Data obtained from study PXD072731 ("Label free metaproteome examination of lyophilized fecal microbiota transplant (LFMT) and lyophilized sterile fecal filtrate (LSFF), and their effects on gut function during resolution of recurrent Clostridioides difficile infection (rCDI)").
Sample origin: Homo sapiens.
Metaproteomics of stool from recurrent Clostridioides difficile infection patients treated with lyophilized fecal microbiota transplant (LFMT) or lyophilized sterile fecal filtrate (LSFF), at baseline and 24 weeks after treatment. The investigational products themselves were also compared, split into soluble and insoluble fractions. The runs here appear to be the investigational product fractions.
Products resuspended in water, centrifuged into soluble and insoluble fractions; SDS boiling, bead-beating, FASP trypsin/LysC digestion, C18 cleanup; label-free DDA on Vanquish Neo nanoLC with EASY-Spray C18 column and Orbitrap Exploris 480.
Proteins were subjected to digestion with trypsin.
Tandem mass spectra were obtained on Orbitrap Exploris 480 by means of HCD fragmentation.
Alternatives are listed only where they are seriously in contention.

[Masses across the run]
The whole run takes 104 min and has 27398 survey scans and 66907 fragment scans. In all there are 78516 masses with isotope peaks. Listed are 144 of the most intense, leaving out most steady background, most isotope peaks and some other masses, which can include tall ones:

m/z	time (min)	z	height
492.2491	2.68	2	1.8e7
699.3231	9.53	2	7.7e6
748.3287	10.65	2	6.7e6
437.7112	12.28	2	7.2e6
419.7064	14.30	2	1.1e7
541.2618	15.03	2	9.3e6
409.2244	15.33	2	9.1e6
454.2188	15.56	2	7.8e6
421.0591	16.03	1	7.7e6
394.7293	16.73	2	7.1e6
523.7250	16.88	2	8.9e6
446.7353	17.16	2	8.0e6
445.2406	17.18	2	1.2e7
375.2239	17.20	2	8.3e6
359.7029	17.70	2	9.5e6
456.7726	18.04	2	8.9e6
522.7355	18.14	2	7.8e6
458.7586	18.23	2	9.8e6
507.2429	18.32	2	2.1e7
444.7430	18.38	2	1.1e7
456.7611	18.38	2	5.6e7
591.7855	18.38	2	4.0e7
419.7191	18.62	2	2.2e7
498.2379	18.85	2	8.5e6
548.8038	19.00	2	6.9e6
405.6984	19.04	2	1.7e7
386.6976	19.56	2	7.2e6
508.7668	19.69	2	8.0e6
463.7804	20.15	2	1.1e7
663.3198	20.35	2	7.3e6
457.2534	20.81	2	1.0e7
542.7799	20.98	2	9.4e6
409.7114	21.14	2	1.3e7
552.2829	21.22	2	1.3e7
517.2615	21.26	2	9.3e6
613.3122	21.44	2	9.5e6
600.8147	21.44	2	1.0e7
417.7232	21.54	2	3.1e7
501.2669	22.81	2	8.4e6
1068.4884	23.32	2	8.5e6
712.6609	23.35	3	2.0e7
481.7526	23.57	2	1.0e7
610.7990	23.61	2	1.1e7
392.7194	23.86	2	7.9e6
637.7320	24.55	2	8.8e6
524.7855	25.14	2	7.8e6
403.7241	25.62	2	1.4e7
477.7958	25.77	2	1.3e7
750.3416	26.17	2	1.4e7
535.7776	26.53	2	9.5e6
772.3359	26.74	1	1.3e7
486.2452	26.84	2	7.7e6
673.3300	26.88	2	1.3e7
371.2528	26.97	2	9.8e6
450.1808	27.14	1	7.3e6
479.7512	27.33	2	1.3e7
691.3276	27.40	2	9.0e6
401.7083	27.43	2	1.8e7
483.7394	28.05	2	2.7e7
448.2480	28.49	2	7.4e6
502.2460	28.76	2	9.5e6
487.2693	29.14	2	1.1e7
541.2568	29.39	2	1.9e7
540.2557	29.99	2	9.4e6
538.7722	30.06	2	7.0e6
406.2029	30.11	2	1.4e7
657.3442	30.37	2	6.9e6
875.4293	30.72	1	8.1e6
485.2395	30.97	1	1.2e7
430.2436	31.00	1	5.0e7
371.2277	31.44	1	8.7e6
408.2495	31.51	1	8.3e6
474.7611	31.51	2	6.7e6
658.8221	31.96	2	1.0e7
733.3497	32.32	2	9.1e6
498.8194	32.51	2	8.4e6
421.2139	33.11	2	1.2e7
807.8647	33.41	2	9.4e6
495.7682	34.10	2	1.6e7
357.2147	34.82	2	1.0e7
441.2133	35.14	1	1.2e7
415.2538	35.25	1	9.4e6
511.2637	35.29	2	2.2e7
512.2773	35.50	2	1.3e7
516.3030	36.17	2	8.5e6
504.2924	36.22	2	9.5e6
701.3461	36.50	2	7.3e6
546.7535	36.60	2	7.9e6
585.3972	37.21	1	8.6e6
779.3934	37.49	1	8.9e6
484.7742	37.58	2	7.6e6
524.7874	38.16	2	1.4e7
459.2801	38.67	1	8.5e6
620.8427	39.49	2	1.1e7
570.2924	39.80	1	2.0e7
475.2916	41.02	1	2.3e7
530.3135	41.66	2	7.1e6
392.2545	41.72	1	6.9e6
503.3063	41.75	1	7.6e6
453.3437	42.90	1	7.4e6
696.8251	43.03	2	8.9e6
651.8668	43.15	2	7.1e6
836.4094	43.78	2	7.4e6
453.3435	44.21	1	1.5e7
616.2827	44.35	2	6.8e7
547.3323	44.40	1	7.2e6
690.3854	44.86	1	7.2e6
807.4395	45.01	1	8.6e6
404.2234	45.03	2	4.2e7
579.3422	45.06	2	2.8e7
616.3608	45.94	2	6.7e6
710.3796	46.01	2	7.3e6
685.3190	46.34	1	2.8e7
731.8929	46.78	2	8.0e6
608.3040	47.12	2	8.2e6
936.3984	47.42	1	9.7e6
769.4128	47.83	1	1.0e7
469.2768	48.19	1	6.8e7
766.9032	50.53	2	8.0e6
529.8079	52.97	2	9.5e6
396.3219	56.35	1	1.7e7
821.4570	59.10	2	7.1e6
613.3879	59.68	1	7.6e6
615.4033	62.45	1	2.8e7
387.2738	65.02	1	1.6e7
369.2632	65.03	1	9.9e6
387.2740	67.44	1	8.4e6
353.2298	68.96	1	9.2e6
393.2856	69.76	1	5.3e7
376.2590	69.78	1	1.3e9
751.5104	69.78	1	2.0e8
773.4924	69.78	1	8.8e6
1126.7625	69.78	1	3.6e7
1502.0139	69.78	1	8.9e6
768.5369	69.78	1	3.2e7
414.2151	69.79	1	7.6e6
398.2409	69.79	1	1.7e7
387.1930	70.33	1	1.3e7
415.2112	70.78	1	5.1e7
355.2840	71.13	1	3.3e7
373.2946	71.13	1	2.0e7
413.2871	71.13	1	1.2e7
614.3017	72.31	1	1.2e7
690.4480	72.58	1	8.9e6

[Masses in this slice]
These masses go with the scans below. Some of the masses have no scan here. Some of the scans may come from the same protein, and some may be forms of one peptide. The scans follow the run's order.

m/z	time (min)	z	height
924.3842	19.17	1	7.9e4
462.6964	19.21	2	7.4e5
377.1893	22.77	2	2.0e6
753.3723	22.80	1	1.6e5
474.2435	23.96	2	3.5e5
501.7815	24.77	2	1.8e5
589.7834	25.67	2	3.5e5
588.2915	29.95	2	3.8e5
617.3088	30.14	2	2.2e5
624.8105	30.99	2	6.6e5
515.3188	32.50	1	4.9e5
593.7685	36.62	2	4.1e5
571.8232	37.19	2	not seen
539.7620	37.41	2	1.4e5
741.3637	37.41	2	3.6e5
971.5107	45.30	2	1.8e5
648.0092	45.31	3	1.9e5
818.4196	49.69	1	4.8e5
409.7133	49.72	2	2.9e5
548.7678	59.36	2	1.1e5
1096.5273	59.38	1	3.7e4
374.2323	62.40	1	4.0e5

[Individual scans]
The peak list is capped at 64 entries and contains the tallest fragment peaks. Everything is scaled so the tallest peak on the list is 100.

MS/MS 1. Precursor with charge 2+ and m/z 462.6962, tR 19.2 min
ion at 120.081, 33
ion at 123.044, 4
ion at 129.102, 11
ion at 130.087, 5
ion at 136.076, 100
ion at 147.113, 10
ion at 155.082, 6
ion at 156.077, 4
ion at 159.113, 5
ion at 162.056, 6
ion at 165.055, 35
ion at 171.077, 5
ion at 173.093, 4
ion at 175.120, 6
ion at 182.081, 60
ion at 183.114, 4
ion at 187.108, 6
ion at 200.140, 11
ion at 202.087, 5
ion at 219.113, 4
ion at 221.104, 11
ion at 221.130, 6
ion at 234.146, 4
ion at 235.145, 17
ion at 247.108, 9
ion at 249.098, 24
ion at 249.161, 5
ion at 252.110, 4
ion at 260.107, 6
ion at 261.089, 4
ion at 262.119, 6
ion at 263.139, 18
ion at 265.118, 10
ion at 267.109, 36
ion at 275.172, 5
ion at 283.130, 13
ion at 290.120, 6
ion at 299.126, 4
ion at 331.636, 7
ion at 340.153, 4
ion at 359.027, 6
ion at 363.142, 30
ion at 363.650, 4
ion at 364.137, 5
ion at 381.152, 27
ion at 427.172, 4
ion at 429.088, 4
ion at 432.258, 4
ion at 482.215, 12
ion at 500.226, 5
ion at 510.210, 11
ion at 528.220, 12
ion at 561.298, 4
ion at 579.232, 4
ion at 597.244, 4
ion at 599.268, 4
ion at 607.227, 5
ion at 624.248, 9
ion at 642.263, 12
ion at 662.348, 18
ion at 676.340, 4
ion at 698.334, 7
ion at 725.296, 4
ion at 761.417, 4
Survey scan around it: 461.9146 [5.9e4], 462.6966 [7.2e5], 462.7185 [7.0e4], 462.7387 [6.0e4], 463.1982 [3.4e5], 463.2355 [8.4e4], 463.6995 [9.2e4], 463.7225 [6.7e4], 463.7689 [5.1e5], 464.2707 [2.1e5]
Peptide: EHNFNTY
P(correct): 0.98
Other possibilities: nothing close
Source protein: Meprin A subunit beta (MEP1B, Q16820)
Ions assigned:
ion at 120.081, 33 = F immonium
ion at 123.044, 4 = ?
ion at 129.102, 11 = ?
ion at 130.087, 5 = ?
ion at 136.076, 100 = Y immonium
ion at 147.113, 10 = ?
ion at 155.082, 6 = ?
ion at 156.077, 4 = ?
ion at 159.113, 5 = ?
ion at 162.056, 6 = ?
ion at 165.055, 35 = ?
ion at 171.077, 5 = ?
ion at 173.093, 4 = ?
ion at 175.120, 6 = ?
ion at 182.081, 60 = y1
ion at 183.114, 4 = ?
ion at 187.108, 6 = ?
ion at 200.140, 11 = ?
ion at 202.087, 5 = ?
ion at 219.113, 4 = ?
ion at 221.104, 11 = ?
ion at 221.130, 6 = ?
ion at 234.146, 4 = ?
ion at 235.145, 17 = ?
ion at 247.108, 9 = ?
ion at 249.098, 24 = b2-H2O
ion at 249.161, 5 = ?
ion at 252.110, 4 = int(HN)
ion at 260.107, 6 = ?
ion at 261.089, 4 = ?
ion at 262.119, 6 = int(NF)
ion at 263.139, 18 = ?
ion at 265.118, 10 = y2-H2O
ion at 267.109, 36 = b2
ion at 275.172, 5 = ?
ion at 283.130, 13 = y2
ion at 290.120, 6 = ?
ion at 299.126, 4 = ?
ion at 331.636, 7 = ?
ion at 340.153, 4 = ?
ion at 359.027, 6 = ?
ion at 363.142, 30 = b3-H2O
ion at 363.650, 4 = b6-NH3++
ion at 364.137, 5 = ?
ion at 381.152, 27 = b3
ion at 427.172, 4 = ?
ion at 429.088, 4 = ?
ion at 432.258, 4 = ?
ion at 482.215, 12 = ?
ion at 500.226, 5 = a4
ion at 510.210, 11 = b4-H2O
ion at 528.220, 12 = b4
ion at 561.298, 4 = ?
ion at 579.232, 4 = ?
ion at 597.244, 4 = ?
ion at 599.268, 4 = ?
ion at 607.227, 5 = ?
ion at 624.248, 9 = b5-H2O
ion at 642.263, 12 = b5
ion at 662.348, 18 = ?
ion at 676.340, 4 = ?
ion at 698.334, 7 = ?
ion at 725.296, 4 = b6-H2O
ion at 761.417, 4 = ?

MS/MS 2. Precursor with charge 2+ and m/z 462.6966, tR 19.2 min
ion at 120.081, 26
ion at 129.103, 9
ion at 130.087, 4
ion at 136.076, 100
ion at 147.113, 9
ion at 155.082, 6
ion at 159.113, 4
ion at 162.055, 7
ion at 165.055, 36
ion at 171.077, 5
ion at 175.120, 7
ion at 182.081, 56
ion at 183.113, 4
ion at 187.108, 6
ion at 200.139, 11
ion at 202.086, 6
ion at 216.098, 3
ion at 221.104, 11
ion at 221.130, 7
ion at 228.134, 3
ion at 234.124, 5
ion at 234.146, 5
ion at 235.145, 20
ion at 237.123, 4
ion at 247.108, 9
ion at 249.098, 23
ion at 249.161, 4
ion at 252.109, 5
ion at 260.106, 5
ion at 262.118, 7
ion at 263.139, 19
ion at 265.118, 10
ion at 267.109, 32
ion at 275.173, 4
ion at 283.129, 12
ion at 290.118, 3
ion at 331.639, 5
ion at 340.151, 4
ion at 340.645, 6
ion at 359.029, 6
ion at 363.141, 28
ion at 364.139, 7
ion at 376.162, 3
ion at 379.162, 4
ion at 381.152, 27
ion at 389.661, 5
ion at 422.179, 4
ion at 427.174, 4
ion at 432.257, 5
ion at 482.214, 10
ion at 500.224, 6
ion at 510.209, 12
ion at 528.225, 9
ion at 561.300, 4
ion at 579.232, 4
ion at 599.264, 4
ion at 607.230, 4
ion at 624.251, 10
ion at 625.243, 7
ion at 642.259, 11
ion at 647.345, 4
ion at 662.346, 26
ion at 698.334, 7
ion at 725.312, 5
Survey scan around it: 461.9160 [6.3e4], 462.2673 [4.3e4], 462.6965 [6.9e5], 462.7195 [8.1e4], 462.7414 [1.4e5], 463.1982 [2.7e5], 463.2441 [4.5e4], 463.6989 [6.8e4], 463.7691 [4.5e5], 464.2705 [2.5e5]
Same precursor as scan 1 and at about the same time. Shared peaks include scan 1's b2, b3, b4, b5, y1 and y2.
Peptide: EHNFNTY
P(correct): 0.98
Other possibilities: nothing close
Source protein: Meprin A subunit beta (MEP1B, Q16820)
Ions assigned:
ion at 120.081, 26 = F immonium
ion at 129.103, 9 = ?
ion at 130.087, 4 = ?
ion at 136.076, 100 = Y immonium
ion at 147.113, 9 = ?
ion at 155.082, 6 = ?
ion at 159.113, 4 = ?
ion at 162.055, 7 = ?
ion at 165.055, 36 = ?
ion at 171.077, 5 = ?
ion at 175.120, 7 = ?
ion at 182.081, 56 = y1
ion at 183.113, 4 = ?
ion at 187.108, 6 = ?
ion at 200.139, 11 = ?
ion at 202.086, 6 = ?
ion at 216.098, 3 = int(NT)
ion at 221.104, 11 = ?
ion at 221.130, 7 = ?
ion at 228.134, 3 = ?
ion at 234.124, 5 = int(NF-CO)
ion at 234.146, 5 = ?
ion at 235.145, 20 = ?
ion at 237.123, 4 = ?
ion at 247.108, 9 = ?
ion at 249.098, 23 = b2-H2O
ion at 249.161, 4 = ?
ion at 252.109, 5 = int(HN)
ion at 260.106, 5 = ?
ion at 262.118, 7 = int(NF)
ion at 263.139, 19 = ?
ion at 265.118, 10 = y2-H2O
ion at 267.109, 32 = b2
ion at 275.173, 4 = ?
ion at 283.129, 12 = y2
ion at 290.118, 3 = ?
ion at 331.639, 5 = ?
ion at 340.151, 4 = ?
ion at 340.645, 6 = ?
ion at 359.029, 6 = ?
ion at 363.141, 28 = b3-H2O
ion at 364.139, 7 = ?
ion at 376.162, 3 = int(NFN)
ion at 379.162, 4 = y3-H2O
ion at 381.152, 27 = b3
ion at 389.661, 5 = y6-NH3++
ion at 422.179, 4 = ?
ion at 427.174, 4 = ?
ion at 432.257, 5 = ?
ion at 482.214, 10 = ?
ion at 500.224, 6 = a4
ion at 510.209, 12 = b4-H2O
ion at 528.225, 9 = b4
ion at 561.300, 4 = ?
ion at 579.232, 4 = ?
ion at 599.264, 4 = ?
ion at 607.230, 4 = ?
ion at 624.251, 10 = b5-H2O
ion at 625.243, 7 = b5-NH3
ion at 642.259, 11 = b5
ion at 647.345, 4 = ?
ion at 662.346, 26 = ?
ion at 698.334, 7 = ?
ion at 725.312, 5 = ?

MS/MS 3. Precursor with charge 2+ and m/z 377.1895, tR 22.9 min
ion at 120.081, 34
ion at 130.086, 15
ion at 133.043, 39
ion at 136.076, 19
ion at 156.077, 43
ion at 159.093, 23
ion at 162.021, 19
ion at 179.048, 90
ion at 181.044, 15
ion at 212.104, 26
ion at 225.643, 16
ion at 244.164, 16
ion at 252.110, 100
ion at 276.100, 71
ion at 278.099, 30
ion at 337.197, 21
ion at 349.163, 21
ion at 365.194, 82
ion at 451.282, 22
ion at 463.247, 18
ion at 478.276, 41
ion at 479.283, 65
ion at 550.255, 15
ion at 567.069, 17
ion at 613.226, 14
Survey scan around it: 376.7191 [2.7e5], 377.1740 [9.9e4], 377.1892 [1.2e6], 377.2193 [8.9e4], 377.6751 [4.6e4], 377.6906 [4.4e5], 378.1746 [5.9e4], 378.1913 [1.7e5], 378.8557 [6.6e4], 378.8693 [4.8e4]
Peptide: GGHILPC[+57.0215]
P(correct): 0.95
Other possibilities: nothing close
Source protein: Sucrase-isomaltase, intestinal (SI, P14410)
Ions assigned:
ion at 120.081, 34 = ?
ion at 130.086, 15 = ?
ion at 133.043, 39 = C(cam) immonium
ion at 136.076, 19 = ?
ion at 156.077, 43 = ?
ion at 159.093, 23 = ?
ion at 162.021, 19 = ?
ion at 179.048, 90 = y1
ion at 181.044, 15 = ?
ion at 212.104, 26 = ?
ion at 225.643, 16 = ?
ion at 244.164, 16 = ?
ion at 252.110, 100 = b3
ion at 276.100, 71 = y2
ion at 278.099, 30 = ?
ion at 337.197, 21 = a4
ion at 349.163, 21 = ?
ion at 365.194, 82 = b4
ion at 451.282, 22 = ?
ion at 463.247, 18 = ?
ion at 478.276, 41 = b5
ion at 479.283, 65 = ?
ion at 550.255, 15 = ?
ion at 567.069, 17 = ?
ion at 613.226, 14 = ?

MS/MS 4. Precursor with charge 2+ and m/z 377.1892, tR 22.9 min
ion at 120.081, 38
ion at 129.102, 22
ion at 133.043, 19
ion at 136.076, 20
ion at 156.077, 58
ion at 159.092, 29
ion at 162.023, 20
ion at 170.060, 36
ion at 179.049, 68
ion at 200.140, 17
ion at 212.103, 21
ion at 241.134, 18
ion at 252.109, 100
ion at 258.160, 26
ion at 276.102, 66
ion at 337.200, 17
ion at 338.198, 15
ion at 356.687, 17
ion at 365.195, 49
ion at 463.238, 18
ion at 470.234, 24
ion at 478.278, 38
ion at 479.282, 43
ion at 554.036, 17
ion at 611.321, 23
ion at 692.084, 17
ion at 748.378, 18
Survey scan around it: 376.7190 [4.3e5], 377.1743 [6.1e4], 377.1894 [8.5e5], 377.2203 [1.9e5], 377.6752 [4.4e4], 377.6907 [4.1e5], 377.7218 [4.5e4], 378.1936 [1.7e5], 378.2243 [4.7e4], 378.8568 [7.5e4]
Same precursor as scan 3 and at about the same time. The peaks in common include scan 3's b3, b4, b5, y1 and y2.
Peptide: GGHILPC[+57.0215]
P(correct): 0.95
Other possibilities: nothing close
Source protein: Sucrase-isomaltase, intestinal (SI, P14410)
Ions assigned:
ion at 120.081, 38 = ?
ion at 129.102, 22 = ?
ion at 133.043, 19 = C(cam) immonium
ion at 136.076, 20 = ?
ion at 156.077, 58 = ?
ion at 159.092, 29 = ?
ion at 162.023, 20 = ?
ion at 170.060, 36 = ?
ion at 179.049, 68 = y1
ion at 200.140, 17 = ?
ion at 212.103, 21 = ?
ion at 241.134, 18 = ?
ion at 252.109, 100 = b3
ion at 258.160, 26 = ?
ion at 276.102, 66 = y2
ion at 337.200, 17 = a4
ion at 338.198, 15 = ?
ion at 356.687, 17 = ?
ion at 365.195, 49 = b4
ion at 463.238, 18 = ?
ion at 470.234, 24 = ?
ion at 478.278, 38 = b5
ion at 479.282, 43 = ?
ion at 554.036, 17 = ?
ion at 611.321, 23 = ?
ion at 692.084, 17 = ?
ion at 748.378, 18 = ?

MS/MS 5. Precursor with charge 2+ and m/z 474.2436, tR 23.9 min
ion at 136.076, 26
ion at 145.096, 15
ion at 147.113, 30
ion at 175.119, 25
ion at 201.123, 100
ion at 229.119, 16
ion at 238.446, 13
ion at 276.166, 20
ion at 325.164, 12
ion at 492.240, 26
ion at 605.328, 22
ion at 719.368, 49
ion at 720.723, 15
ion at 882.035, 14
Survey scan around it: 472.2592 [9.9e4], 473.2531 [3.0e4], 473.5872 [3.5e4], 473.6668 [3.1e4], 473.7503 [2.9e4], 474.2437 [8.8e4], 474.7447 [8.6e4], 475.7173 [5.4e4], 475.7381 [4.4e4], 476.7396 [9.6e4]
Peptide: DINLSETR
P(correct): 0.99
Other possibilities: nothing close
Source protein: Meprin A subunit beta (MEP1B, Q16820)
Ions assigned:
ion at 136.076, 26 = ?
ion at 145.096, 15 = ?
ion at 147.113, 30 = ?
ion at 175.119, 25 = y1
ion at 201.123, 100 = a2
ion at 229.119, 16 = b2
ion at 238.446, 13 = ?
ion at 276.166, 20 = y2
ion at 325.164, 12 = ?
ion at 492.240, 26 = y4
ion at 605.328, 22 = y5
ion at 719.368, 49 = y6
ion at 720.723, 15 = ?
ion at 882.035, 14 = ?

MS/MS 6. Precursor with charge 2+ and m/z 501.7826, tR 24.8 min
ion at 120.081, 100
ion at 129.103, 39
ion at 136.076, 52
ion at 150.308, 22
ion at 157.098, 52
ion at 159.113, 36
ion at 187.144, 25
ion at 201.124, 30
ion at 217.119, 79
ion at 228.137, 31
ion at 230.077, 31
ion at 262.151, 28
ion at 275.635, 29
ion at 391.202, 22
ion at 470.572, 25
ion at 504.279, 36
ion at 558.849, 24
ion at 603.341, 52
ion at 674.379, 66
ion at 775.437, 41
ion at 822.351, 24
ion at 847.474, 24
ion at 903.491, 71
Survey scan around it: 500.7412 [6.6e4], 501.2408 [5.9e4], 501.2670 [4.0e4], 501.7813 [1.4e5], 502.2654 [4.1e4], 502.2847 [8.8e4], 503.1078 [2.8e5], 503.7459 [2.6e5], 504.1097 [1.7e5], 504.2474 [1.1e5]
Peptide: VGATAVLESR
P(correct): 0.99
Other possibilities: nothing close
Source protein: Meprin A subunit beta (MEP1B, Q16820)
Ions assigned:
ion at 120.081, 100 = ?
ion at 129.103, 39 = a2
ion at 136.076, 52 = ?
ion at 150.308, 22 = ?
ion at 157.098, 52 = b2
ion at 159.113, 36 = ?
ion at 187.144, 25 = ?
ion at 201.124, 30 = ?
ion at 217.119, 79 = ?
ion at 228.137, 31 = b3
ion at 230.077, 31 = ?
ion at 262.151, 28 = y2
ion at 275.635, 29 = ?
ion at 391.202, 22 = ?
ion at 470.572, 25 = ?
ion at 504.279, 36 = y4
ion at 558.849, 24 = ?
ion at 603.341, 52 = y5
ion at 674.379, 66 = y6
ion at 775.437, 41 = y7
ion at 822.351, 24 = ?
ion at 847.474, 24 = ?
ion at 903.491, 71 = y9

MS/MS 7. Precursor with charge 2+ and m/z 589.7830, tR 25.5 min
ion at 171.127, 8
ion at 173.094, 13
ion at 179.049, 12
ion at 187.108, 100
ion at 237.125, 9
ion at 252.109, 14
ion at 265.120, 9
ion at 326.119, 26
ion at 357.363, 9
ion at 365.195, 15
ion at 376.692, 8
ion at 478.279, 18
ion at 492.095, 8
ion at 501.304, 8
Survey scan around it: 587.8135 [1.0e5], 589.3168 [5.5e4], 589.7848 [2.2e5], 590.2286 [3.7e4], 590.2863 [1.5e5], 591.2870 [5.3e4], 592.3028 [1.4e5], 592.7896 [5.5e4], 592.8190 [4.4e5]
Relative to scan 3, the neutral mass is about 425.19 Da heavier. Shared peaks include that scan's b3, b4 and b5.
Peptide: GGHILPC[+57.0215]QEPA
P(correct): 0.70
Other possibilities: something else [0.30]
Source protein: Sucrase-isomaltase, intestinal (SI, P14410), if the peptide is right
Ions assigned:
ion at 171.127, 8 = ?
ion at 173.094, 13 = ?
ion at 179.049, 12 = ?
ion at 187.108, 100 = y2
ion at 237.125, 9 = ?
ion at 252.109, 14 = b3
ion at 265.120, 9 = ?
ion at 326.119, 26 = ?
ion at 357.363, 9 = ?
ion at 365.195, 15 = b4
ion at 376.692, 8 = ?
ion at 478.279, 18 = b5
ion at 492.095, 8 = ?
ion at 501.304, 8 = ?

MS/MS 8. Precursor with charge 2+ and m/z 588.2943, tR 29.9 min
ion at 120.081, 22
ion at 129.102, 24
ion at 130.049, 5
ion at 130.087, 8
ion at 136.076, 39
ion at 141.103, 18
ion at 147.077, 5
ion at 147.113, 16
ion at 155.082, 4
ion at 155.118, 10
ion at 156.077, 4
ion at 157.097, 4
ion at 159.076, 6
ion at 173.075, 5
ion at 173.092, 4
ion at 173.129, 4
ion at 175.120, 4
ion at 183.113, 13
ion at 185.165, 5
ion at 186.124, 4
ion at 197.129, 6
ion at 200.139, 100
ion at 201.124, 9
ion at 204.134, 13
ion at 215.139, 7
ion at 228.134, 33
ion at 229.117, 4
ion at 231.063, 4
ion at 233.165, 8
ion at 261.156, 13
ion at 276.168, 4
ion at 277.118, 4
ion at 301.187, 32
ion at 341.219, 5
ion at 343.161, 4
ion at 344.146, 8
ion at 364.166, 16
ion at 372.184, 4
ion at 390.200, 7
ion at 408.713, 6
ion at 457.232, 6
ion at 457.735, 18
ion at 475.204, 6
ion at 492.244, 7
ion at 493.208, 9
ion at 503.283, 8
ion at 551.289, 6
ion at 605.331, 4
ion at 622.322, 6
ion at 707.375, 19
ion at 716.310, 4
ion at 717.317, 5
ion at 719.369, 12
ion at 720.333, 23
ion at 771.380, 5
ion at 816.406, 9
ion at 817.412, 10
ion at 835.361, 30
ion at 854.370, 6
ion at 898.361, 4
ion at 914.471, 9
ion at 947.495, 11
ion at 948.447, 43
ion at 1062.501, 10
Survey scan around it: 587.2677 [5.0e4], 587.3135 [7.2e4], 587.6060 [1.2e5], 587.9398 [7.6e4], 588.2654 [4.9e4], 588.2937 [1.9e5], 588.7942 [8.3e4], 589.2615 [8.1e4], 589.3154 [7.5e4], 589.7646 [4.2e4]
Against scan 5, the neutral mass is about 228.10 Da heavier. Recurring here: that scan's y1, y2, y4, y5 and y6.
Peptide: IDDINLSETR
P(correct): 0.90
Other possibilities: nothing close
Source protein: Meprin A subunit beta (MEP1B, Q16820)
Ions assigned:
ion at 120.081, 22 = ?
ion at 129.102, 24 = ?
ion at 130.049, 5 = ?
ion at 130.087, 8 = ?
ion at 136.076, 39 = ?
ion at 141.103, 18 = ?
ion at 147.077, 5 = ?
ion at 147.113, 16 = ?
ion at 155.082, 4 = ?
ion at 155.118, 10 = ?
ion at 156.077, 4 = ?
ion at 157.097, 4 = ?
ion at 159.076, 6 = ?
ion at 173.075, 5 = ?
ion at 173.092, 4 = ?
ion at 173.129, 4 = ?
ion at 175.120, 4 = y1
ion at 183.113, 13 = ?
ion at 185.165, 5 = ?
ion at 186.124, 4 = ?
ion at 197.129, 6 = ?
ion at 200.139, 100 = ?
ion at 201.124, 9 = a2
ion at 204.134, 13 = ?
ion at 215.139, 7 = ?
ion at 228.134, 33 = ?
ion at 229.117, 4 = b2
ion at 231.063, 4 = ?
ion at 233.165, 8 = ?
ion at 261.156, 13 = ?
ion at 276.168, 4 = y2
ion at 277.118, 4 = ?
ion at 301.187, 32 = ?
ion at 341.219, 5 = ?
ion at 343.161, 4 = ?
ion at 344.146, 8 = b3
ion at 364.166, 16 = ?
ion at 372.184, 4 = ?
ion at 390.200, 7 = ?
ion at 408.713, 6 = ?
ion at 457.232, 6 = b4
ion at 457.735, 18 = ?
ion at 475.204, 6 = ?
ion at 492.244, 7 = y4
ion at 493.208, 9 = ?
ion at 503.283, 8 = ?
ion at 551.289, 6 = ?
ion at 605.331, 4 = y5
ion at 622.322, 6 = ?
ion at 707.375, 19 = ?
ion at 716.310, 4 = ?
ion at 717.317, 5 = ?
ion at 719.369, 12 = y6
ion at 720.333, 23 = ?
ion at 771.380, 5 = b7
ion at 816.406, 9 = ?
ion at 817.412, 10 = ?
ion at 835.361, 30 = ?
ion at 854.370, 6 = ?
ion at 898.361, 4 = ?
ion at 914.471, 9 = ?
ion at 947.495, 11 = y8
ion at 948.447, 43 = ?
ion at 1062.501, 10 = y9

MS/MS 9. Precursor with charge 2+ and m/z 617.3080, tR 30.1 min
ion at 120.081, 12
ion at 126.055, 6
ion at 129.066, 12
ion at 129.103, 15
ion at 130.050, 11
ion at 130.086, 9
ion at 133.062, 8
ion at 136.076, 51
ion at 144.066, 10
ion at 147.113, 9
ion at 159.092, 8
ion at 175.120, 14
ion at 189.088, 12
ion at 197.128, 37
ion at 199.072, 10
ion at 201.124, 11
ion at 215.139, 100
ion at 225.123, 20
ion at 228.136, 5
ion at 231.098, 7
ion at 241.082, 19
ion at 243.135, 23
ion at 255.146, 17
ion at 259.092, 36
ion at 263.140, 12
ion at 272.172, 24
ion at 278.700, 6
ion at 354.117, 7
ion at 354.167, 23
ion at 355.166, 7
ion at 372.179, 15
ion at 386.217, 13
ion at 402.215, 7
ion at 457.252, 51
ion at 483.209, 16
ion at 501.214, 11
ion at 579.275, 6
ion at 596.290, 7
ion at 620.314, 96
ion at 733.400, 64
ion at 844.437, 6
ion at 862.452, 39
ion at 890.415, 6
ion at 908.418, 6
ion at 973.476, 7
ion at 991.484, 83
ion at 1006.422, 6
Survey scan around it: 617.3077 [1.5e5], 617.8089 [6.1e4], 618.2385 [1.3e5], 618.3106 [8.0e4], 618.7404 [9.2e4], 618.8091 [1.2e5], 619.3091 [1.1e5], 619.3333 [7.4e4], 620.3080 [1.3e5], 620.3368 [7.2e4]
Peptide: EIEELYANPR
P(correct): 0.99
Other possibilities: nothing close
Source protein: Probable maltase-glucoamylase 2 (MGAM2, Q2M2H8)
Ions assigned:
ion at 120.081, 12 = ?
ion at 126.055, 6 = ?
ion at 129.066, 12 = ?
ion at 129.103, 15 = ?
ion at 130.050, 11 = ?
ion at 130.086, 9 = ?
ion at 133.062, 8 = ?
ion at 136.076, 51 = Y immonium
ion at 144.066, 10 = ?
ion at 147.113, 9 = ?
ion at 159.092, 8 = ?
ion at 175.120, 14 = y1
ion at 189.088, 12 = ?
ion at 197.128, 37 = ?
ion at 199.072, 10 = ?
ion at 201.124, 11 = ?
ion at 215.139, 100 = a2
ion at 225.123, 20 = b2-H2O
ion at 228.136, 5 = ?
ion at 231.098, 7 = int(EE-CO)
ion at 241.082, 19 = int(EE-H2O)
ion at 243.135, 23 = b2
ion at 255.146, 17 = y2-NH3
ion at 259.092, 36 = int(EE)
ion at 263.140, 12 = ?
ion at 272.172, 24 = y2
ion at 278.700, 6 = ?
ion at 354.117, 7 = ?
ion at 354.167, 23 = b3-H2O
ion at 355.166, 7 = ?
ion at 372.179, 15 = b3
ion at 386.217, 13 = y3
ion at 402.215, 7 = ?
ion at 457.252, 51 = y4
ion at 483.209, 16 = b4-H2O
ion at 501.214, 11 = b4
ion at 579.275, 6 = ?
ion at 596.290, 7 = b5-H2O
ion at 620.314, 96 = y5
ion at 733.400, 64 = y6
ion at 844.437, 6 = y7-H2O
ion at 862.452, 39 = y7
ion at 890.415, 6 = ?
ion at 908.418, 6 = ?
ion at 973.476, 7 = y8-H2O
ion at 991.484, 83 = y8
ion at 1006.422, 6 = ?

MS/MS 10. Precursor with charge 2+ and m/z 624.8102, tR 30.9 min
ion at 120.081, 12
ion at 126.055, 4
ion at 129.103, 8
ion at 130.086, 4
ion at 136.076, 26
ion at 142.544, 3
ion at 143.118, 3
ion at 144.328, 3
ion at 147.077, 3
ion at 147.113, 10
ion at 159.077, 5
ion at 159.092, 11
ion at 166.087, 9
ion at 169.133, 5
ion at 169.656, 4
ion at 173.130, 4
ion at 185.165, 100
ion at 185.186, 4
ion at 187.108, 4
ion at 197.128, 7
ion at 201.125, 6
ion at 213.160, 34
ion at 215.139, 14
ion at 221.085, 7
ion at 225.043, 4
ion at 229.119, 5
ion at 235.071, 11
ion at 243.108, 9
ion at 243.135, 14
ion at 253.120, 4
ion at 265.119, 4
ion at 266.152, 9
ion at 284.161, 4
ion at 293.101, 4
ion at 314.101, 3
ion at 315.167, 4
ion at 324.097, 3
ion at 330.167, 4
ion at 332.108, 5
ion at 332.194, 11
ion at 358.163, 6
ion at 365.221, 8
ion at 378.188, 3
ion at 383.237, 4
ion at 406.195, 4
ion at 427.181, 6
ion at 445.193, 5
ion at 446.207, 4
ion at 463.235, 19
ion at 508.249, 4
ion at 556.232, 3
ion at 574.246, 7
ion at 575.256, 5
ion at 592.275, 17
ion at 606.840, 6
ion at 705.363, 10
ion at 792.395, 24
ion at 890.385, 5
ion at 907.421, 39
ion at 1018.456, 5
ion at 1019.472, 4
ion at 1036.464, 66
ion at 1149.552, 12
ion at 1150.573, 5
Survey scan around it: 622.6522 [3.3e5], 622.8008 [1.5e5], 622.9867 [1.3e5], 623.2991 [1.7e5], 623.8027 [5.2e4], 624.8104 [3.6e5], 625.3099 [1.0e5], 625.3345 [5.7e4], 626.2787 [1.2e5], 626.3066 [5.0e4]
Peptide: VLEDSLEMNAK
P(correct): 0.99
Other possibilities: nothing close
Source protein: Meprin A subunit beta (MEP1B, Q16820)
Ions assigned:
ion at 120.081, 12 = ?
ion at 126.055, 4 = ?
ion at 129.103, 8 = y1-H2O
ion at 130.086, 4 = y1-NH3
ion at 136.076, 26 = ?
ion at 142.544, 3 = ?
ion at 143.118, 3 = ?
ion at 144.328, 3 = ?
ion at 147.077, 3 = ?
ion at 147.113, 10 = y1
ion at 159.077, 5 = ?
ion at 159.092, 11 = ?
ion at 166.087, 9 = ?
ion at 169.133, 5 = ?
ion at 169.656, 4 = ?
ion at 173.130, 4 = ?
ion at 185.165, 100 = a2
ion at 185.186, 4 = ?
ion at 187.108, 4 = ?
ion at 197.128, 7 = ?
ion at 201.125, 6 = y2-NH3
ion at 213.160, 34 = b2
ion at 215.139, 14 = int(LE-CO)
ion at 221.085, 7 = ?
ion at 225.043, 4 = ?
ion at 229.119, 5 = ?
ion at 235.071, 11 = ?
ion at 243.108, 9 = ?
ion at 243.135, 14 = int(LE)
ion at 253.120, 4 = ?
ion at 265.119, 4 = ?
ion at 266.152, 9 = ?
ion at 284.161, 4 = ?
ion at 293.101, 4 = ?
ion at 314.101, 3 = int(EDS-H2O)
ion at 315.167, 4 = y3-NH3
ion at 324.097, 3 = ?
ion at 330.167, 4 = int(SLE)
ion at 332.108, 5 = int(EDS)
ion at 332.194, 11 = y3
ion at 358.163, 6 = int(LED)
ion at 365.221, 8 = ?
ion at 378.188, 3 = ?
ion at 383.237, 4 = ?
ion at 406.195, 4 = ?
ion at 427.181, 6 = ?
ion at 445.193, 5 = int(LEDS)
ion at 446.207, 4 = y4-NH3
ion at 463.235, 19 = y4
ion at 508.249, 4 = ?
ion at 556.232, 3 = ?
ion at 574.246, 7 = ?
ion at 575.256, 5 = y5-NH3
ion at 592.275, 17 = y5
ion at 606.840, 6 = ?
ion at 705.363, 10 = y6
ion at 792.395, 24 = y7
ion at 890.385, 5 = y8-NH3
ion at 907.421, 39 = y8
ion at 1018.456, 5 = y9-H2O
ion at 1019.472, 4 = ?
ion at 1036.464, 66 = y9
ion at 1149.552, 12 = y10
ion at 1150.573, 5 = ?

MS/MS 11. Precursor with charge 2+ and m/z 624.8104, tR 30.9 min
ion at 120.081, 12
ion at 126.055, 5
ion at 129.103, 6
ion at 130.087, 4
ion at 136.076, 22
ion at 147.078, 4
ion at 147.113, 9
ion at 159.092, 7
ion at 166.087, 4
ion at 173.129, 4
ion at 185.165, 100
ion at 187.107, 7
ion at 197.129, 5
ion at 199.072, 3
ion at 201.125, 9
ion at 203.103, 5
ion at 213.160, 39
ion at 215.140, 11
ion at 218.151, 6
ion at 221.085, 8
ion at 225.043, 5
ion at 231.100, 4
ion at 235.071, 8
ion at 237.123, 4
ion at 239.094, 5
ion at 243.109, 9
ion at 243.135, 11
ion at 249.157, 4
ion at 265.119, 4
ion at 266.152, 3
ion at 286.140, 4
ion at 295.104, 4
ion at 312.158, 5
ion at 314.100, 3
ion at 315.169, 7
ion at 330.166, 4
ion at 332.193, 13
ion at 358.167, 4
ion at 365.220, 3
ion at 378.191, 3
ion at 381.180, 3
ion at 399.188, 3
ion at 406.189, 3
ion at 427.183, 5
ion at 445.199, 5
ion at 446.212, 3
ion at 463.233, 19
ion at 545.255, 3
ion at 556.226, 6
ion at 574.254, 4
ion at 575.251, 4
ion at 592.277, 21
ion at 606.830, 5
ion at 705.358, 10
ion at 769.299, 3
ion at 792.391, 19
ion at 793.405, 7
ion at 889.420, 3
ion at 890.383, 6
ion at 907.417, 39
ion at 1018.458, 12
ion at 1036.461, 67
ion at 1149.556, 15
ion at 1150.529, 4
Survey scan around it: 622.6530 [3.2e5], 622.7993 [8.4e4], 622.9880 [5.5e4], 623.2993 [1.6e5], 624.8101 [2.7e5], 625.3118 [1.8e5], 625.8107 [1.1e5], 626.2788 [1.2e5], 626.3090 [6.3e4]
The same precursor as scan 10 and at about the same time. Recurring here: that scan's y3, y4, y5, y6, y7, y8, y9 and y10.
Peptide: VLEDSLEMNAK
P(correct): 0.99
Other possibilities: nothing close
Source protein: Meprin A subunit beta (MEP1B, Q16820)
Ions assigned:
ion at 120.081, 12 = ?
ion at 126.055, 5 = ?
ion at 129.103, 6 = y1-H2O
ion at 130.087, 4 = y1-NH3
ion at 136.076, 22 = ?
ion at 147.078, 4 = ?
ion at 147.113, 9 = y1
ion at 159.092, 7 = ?
ion at 166.087, 4 = ?
ion at 173.129, 4 = ?
ion at 185.165, 100 = a2
ion at 187.107, 7 = ?
ion at 197.129, 5 = ?
ion at 199.072, 3 = ?
ion at 201.125, 9 = y2-NH3
ion at 203.103, 5 = ?
ion at 213.160, 39 = b2
ion at 215.140, 11 = int(LE-CO)
ion at 218.151, 6 = y2
ion at 221.085, 8 = ?
ion at 225.043, 5 = ?
ion at 231.100, 4 = ?
ion at 235.071, 8 = ?
ion at 237.123, 4 = ?
ion at 239.094, 5 = ?
ion at 243.109, 9 = ?
ion at 243.135, 11 = int(LE)
ion at 249.157, 4 = ?
ion at 265.119, 4 = ?
ion at 266.152, 3 = ?
ion at 286.140, 4 = ?
ion at 295.104, 4 = ?
ion at 312.158, 5 = int(SLE-H2O)
ion at 314.100, 3 = ?
ion at 315.169, 7 = y3-NH3
ion at 330.166, 4 = int(SLE)
ion at 332.193, 13 = y3
ion at 358.167, 4 = ?
ion at 365.220, 3 = ?
ion at 378.191, 3 = ?
ion at 381.180, 3 = ?
ion at 399.188, 3 = ?
ion at 406.189, 3 = ?
ion at 427.183, 5 = ?
ion at 445.199, 5 = ?
ion at 446.212, 3 = y4-NH3
ion at 463.233, 19 = y4
ion at 545.255, 3 = ?
ion at 556.226, 6 = ?
ion at 574.254, 4 = ?
ion at 575.251, 4 = y5-NH3
ion at 592.277, 21 = y5
ion at 606.830, 5 = ?
ion at 705.358, 10 = y6
ion at 769.299, 3 = ?
ion at 792.391, 19 = y7
ion at 793.405, 7 = ?
ion at 889.420, 3 = ?
ion at 890.383, 6 = y8-NH3
ion at 907.417, 39 = y8
ion at 1018.458, 12 = y9-H2O
ion at 1036.461, 67 = y9
ion at 1149.556, 15 = y10
ion at 1150.529, 4 = ?

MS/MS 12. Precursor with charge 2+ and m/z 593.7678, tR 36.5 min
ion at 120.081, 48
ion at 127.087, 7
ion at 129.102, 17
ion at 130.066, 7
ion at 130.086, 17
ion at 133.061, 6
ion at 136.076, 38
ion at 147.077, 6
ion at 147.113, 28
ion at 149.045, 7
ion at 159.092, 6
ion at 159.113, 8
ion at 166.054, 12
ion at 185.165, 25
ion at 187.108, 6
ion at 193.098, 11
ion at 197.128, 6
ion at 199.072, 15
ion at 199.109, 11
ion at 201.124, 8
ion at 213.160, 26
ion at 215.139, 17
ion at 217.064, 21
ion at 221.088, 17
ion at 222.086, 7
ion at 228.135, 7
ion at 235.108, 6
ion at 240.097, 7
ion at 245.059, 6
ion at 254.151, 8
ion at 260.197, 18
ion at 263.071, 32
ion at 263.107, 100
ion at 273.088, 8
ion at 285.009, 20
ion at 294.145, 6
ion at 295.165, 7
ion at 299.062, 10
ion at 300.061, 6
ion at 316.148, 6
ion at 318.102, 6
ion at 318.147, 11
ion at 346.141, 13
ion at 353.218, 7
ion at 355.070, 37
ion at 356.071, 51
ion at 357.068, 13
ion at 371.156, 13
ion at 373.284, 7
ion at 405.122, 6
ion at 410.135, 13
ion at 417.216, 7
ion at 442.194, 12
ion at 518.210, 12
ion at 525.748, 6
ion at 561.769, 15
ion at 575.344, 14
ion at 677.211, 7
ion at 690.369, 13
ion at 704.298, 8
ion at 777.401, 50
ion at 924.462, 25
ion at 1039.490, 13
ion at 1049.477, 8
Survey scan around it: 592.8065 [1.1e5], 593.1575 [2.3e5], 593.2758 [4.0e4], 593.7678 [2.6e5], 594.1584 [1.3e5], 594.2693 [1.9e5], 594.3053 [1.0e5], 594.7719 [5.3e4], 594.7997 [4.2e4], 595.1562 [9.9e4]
Peptide: M[+15.9949]DFSDSDLLK
P(correct): 0.99
Other possibilities: nothing close
Source protein: Meprin A subunit beta (MEP1B, Q16820)
Ions assigned:
ion at 120.081, 48 = F immonium
ion at 127.087, 7 = ?
ion at 129.102, 17 = y1-H2O
ion at 130.066, 7 = ?
ion at 130.086, 17 = y1-NH3
ion at 133.061, 6 = ?
ion at 136.076, 38 = ?
ion at 147.077, 6 = ?
ion at 147.113, 28 = y1
ion at 149.045, 7 = ?
ion at 159.092, 6 = ?
ion at 159.113, 8 = ?
ion at 166.054, 12 = ?
ion at 185.165, 25 = ?
ion at 187.108, 6 = ?
ion at 193.098, 11 = ?
ion at 197.128, 6 = ?
ion at 199.072, 15 = b2-CH4SO
ion at 199.109, 11 = ?
ion at 201.124, 8 = ?
ion at 213.160, 26 = ?
ion at 215.139, 17 = ?
ion at 217.064, 21 = ?
ion at 221.088, 17 = ?
ion at 222.086, 7 = ?
ion at 228.135, 7 = ?
ion at 235.108, 6 = ?
ion at 240.097, 7 = ?
ion at 245.059, 6 = b2-H2O
ion at 254.151, 8 = ?
ion at 260.197, 18 = y2
ion at 263.071, 32 = b2
ion at 263.107, 100 = ?
ion at 273.088, 8 = ?
ion at 285.009, 20 = ?
ion at 294.145, 6 = ?
ion at 295.165, 7 = ?
ion at 299.062, 10 = ?
ion at 300.061, 6 = ?
ion at 316.148, 6 = int(SDL)
ion at 318.102, 6 = ?
ion at 318.147, 11 = ?
ion at 346.141, 13 = b3-CH4SO
ion at 353.218, 7 = ?
ion at 355.070, 37 = ?
ion at 356.071, 51 = ?
ion at 357.068, 13 = ?
ion at 371.156, 13 = ?
ion at 373.284, 7 = y3
ion at 405.122, 6 = int(SDSD)
ion at 410.135, 13 = b3
ion at 417.216, 7 = ?
ion at 442.194, 12 = ?
ion at 518.210, 12 = ?
ion at 525.748, 6 = ?
ion at 561.769, 15 = parent-CH4SO++
ion at 575.344, 14 = y5
ion at 677.211, 7 = ?
ion at 690.369, 13 = y6
ion at 704.298, 8 = ?
ion at 777.401, 50 = y7
ion at 924.462, 25 = y8
ion at 1039.490, 13 = y9
ion at 1049.477, 8 = ?

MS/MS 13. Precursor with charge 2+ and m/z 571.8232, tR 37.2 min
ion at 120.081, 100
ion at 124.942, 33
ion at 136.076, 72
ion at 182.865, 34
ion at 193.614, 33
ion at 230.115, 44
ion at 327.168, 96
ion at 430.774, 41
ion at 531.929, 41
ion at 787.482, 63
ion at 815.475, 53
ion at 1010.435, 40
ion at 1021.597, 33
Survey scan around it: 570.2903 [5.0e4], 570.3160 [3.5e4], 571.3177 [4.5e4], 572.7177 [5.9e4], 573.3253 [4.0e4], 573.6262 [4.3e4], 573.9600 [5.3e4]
Peptide: unidentified

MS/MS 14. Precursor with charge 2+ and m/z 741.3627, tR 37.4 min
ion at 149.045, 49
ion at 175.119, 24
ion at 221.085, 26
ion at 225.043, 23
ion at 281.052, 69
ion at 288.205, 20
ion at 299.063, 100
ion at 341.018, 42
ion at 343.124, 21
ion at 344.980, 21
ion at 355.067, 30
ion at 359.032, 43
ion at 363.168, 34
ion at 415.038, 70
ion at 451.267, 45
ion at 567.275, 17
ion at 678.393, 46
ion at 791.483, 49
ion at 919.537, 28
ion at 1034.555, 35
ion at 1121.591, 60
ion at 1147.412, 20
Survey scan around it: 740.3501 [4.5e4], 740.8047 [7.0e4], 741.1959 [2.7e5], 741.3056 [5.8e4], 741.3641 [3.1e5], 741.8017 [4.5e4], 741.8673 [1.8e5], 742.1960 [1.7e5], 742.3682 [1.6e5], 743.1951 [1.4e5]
Peptide: SGSESDQLNIYIR
P(correct): 0.99
Other possibilities: nothing close
Source protein: Meprin A subunit beta (MEP1B, Q16820)
Ions assigned:
ion at 149.045, 49 = ?
ion at 175.119, 24 = y1
ion at 221.085, 26 = ?
ion at 225.043, 23 = ?
ion at 281.052, 69 = ?
ion at 288.205, 20 = y2
ion at 299.063, 100 = ?
ion at 341.018, 42 = ?
ion at 343.124, 21 = b4-H2O
ion at 344.980, 21 = ?
ion at 355.067, 30 = ?
ion at 359.032, 43 = ?
ion at 363.168, 34 = ?
ion at 415.038, 70 = ?
ion at 451.267, 45 = y3
ion at 567.275, 17 = ?
ion at 678.393, 46 = y5
ion at 791.483, 49 = y6
ion at 919.537, 28 = y7
ion at 1034.555, 35 = y8
ion at 1121.591, 60 = y9
ion at 1147.412, 20 = ?

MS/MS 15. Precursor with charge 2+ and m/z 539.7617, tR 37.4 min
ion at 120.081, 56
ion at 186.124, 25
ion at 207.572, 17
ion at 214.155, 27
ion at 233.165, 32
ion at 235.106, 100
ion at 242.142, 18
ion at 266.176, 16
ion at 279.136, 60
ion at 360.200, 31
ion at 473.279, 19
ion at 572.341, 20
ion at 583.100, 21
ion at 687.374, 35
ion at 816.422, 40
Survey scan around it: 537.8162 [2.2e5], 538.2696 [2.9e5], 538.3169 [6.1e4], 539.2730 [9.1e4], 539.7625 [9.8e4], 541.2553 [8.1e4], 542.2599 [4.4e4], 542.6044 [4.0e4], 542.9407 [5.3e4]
Peptide: DFEDVIGQR
P(correct): 0.99
Other possibilities: nothing close
Source protein: Meprin A subunit beta (MEP1B, Q16820)
Ions assigned:
ion at 120.081, 56 = F immonium
ion at 186.124, 25 = ?
ion at 207.572, 17 = ?
ion at 214.155, 27 = ?
ion at 233.165, 32 = ?
ion at 235.106, 100 = a2
ion at 242.142, 18 = ?
ion at 266.176, 16 = ?
ion at 279.136, 60 = ?
ion at 360.200, 31 = y3
ion at 473.279, 19 = y4
ion at 572.341, 20 = y5
ion at 583.100, 21 = ?
ion at 687.374, 35 = y6
ion at 816.422, 40 = y7

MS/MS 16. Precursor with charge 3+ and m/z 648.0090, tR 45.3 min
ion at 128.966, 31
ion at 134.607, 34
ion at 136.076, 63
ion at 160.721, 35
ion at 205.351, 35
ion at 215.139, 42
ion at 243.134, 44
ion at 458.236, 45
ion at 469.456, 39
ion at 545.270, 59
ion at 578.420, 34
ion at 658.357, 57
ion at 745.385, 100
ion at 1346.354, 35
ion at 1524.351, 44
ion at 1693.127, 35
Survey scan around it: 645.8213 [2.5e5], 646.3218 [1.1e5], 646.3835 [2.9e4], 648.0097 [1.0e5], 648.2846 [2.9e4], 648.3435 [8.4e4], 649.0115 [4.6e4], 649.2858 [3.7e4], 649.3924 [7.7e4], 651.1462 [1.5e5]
Peptide: EIVMTQSPPTLSLSPGER
P(correct): 0.90
Other possibilities: nothing close
Ions assigned:
ion at 128.966, 31 = ?
ion at 134.607, 34 = ?
ion at 136.076, 63 = ?
ion at 160.721, 35 = ?
ion at 205.351, 35 = ?
ion at 215.139, 42 = a2
ion at 243.134, 44 = b2
ion at 458.236, 45 = y4
ion at 469.456, 39 = ?
ion at 545.270, 59 = y5
ion at 578.420, 34 = ?
ion at 658.357, 57 = y6
ion at 745.385, 100 = y7
ion at 1346.354, 35 = ?
ion at 1524.351, 44 = ?
ion at 1693.127, 35 = ?

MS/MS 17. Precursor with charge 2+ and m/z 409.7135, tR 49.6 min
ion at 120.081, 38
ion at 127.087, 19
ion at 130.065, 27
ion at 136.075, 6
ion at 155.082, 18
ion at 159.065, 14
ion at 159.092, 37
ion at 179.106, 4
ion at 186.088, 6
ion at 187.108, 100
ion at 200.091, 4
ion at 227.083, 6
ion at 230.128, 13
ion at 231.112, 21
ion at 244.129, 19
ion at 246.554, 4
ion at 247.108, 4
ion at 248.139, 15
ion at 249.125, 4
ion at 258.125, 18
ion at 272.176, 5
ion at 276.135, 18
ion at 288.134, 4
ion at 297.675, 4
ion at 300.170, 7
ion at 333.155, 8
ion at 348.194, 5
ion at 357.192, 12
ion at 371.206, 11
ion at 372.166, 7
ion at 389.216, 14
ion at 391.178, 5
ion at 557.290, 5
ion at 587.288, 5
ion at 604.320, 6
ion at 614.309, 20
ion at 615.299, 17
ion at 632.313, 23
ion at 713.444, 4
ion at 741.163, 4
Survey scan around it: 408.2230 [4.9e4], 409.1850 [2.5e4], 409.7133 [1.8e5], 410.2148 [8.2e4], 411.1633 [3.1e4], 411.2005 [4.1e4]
Peptide: QFLWGPA
P(correct): 0.85
Other possibilities: something else [0.15]
Source protein: Sucrase-isomaltase, intestinal (SI, P14410)
Ions assigned:
ion at 120.081, 38 = F immonium
ion at 127.087, 19 = int(GP-CO)
ion at 130.065, 27 = ?
ion at 136.075, 6 = ?
ion at 155.082, 18 = int(GP)
ion at 159.065, 14 = ?
ion at 159.092, 37 = W immonium
ion at 179.106, 4 = ?
ion at 186.088, 6 = ?
ion at 187.108, 100 = y2
ion at 200.091, 4 = ?
ion at 227.083, 6 = ?
ion at 230.128, 13 = ?
ion at 231.112, 21 = ?
ion at 244.129, 19 = y3
ion at 246.554, 4 = ?
ion at 247.108, 4 = ?
ion at 248.139, 15 = a2
ion at 249.125, 4 = ?
ion at 258.125, 18 = b2-H2O
ion at 272.176, 5 = int(LW-CO)
ion at 276.135, 18 = b2
ion at 288.134, 4 = ?
ion at 297.675, 4 = ?
ion at 300.170, 7 = int(LW)
ion at 333.155, 8 = ?
ion at 348.194, 5 = ?
ion at 357.192, 12 = int(LWG)
ion at 371.206, 11 = b3-H2O
ion at 372.166, 7 = ?
ion at 389.216, 14 = b3
ion at 391.178, 5 = ?
ion at 557.290, 5 = b4-H2O
ion at 587.288, 5 = ?
ion at 604.320, 6 = a5
ion at 614.309, 20 = b5-H2O
ion at 615.299, 17 = b5-NH3
ion at 632.313, 23 = b5
ion at 713.444, 4 = ?
ion at 741.163, 4 = ?

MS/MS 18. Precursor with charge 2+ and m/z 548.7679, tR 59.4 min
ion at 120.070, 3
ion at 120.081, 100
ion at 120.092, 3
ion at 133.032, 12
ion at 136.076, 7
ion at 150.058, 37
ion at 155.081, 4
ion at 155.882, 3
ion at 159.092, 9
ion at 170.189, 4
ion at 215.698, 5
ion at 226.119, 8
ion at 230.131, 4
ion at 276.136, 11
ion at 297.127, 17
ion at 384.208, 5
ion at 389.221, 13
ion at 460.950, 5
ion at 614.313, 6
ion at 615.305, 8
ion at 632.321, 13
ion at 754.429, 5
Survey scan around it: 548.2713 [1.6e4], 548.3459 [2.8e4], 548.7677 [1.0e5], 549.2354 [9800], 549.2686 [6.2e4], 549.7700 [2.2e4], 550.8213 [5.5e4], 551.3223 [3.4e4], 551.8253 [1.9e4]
Relative to scan 17, this peptide measures about 278.11 Da heavier. The peaks in common include scan 17's b2, b3 and b5.
Peptide: QFLWGPAFM
P(correct): 0.99
Other possibilities: nothing close
Source protein: Sucrase-isomaltase, intestinal (SI, P14410)
Ions assigned:
ion at 120.070, 3 = ?
ion at 120.081, 100 = F immonium
ion at 120.092, 3 = ?
ion at 133.032, 12 = ?
ion at 136.076, 7 = ?
ion at 150.058, 37 = y1
ion at 155.081, 4 = int(GP)
ion at 155.882, 3 = ?
ion at 159.092, 9 = W immonium
ion at 170.189, 4 = ?
ion at 215.698, 5 = ?
ion at 226.119, 8 = int(GPA)
ion at 230.131, 4 = ?
ion at 276.136, 11 = b2
ion at 297.127, 17 = y2
ion at 384.208, 5 = ?
ion at 389.221, 13 = b3
ion at 460.950, 5 = ?
ion at 614.313, 6 = b5-H2O
ion at 615.305, 8 = b5-NH3
ion at 632.321, 13 = b5
ion at 754.429, 5 = ?

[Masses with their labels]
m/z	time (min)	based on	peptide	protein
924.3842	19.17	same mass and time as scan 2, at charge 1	EHNFNTY	MEP1B
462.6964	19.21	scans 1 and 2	EHNFNTY	MEP1B
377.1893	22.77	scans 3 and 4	GGHILPC[+57.0215]	SI
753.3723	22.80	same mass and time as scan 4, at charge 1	GGHILPC[+57.0215]	SI
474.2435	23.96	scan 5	DINLSETR	MEP1B
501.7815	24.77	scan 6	VGATAVLESR	MEP1B
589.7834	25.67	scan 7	GGHILPC[+57.0215]QEPA (uncertain)	SI, if the peptide is right
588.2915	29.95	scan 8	IDDINLSETR	MEP1B
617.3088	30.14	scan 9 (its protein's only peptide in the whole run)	EIEELYANPR	MGAM2 (rests on one peptide)
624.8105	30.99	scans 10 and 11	VLEDSLEMNAK	MEP1B
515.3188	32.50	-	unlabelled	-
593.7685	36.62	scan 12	M[+15.9949]DFSDSDLLK	MEP1B
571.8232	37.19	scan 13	unlabelled	-
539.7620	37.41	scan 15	DFEDVIGQR	MEP1B
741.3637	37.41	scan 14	SGSESDQLNIYIR	MEP1B
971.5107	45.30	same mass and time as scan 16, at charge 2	EIVMTQSPPTLSLSPGER	-
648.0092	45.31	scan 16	EIVMTQSPPTLSLSPGER	-
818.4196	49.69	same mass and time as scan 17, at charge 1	QFLWGPA	SI
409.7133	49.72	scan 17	QFLWGPA	SI
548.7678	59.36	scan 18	QFLWGPAFM	SI
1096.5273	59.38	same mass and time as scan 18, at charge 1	QFLWGPAFM	SI
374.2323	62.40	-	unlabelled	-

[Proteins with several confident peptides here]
- Scans 1, 2, 5, 6, 8, 10, 11, 12, 14 and 15: 8 peptides of Meprin A subunit beta (MEP1B, Q16820). These scans cover residues 78-88, 185-191, 230-248, 321-330, 348-360 and 417-426 of its 701 residues.
- Scans 3, 4, 17 and 18: 3 peptides of Sucrase-isomaltase, intestinal (SI, P14410). These scans cover residues 1627-1635 and 1687-1693 of its 1827 residues. Scan 7 may belong here too.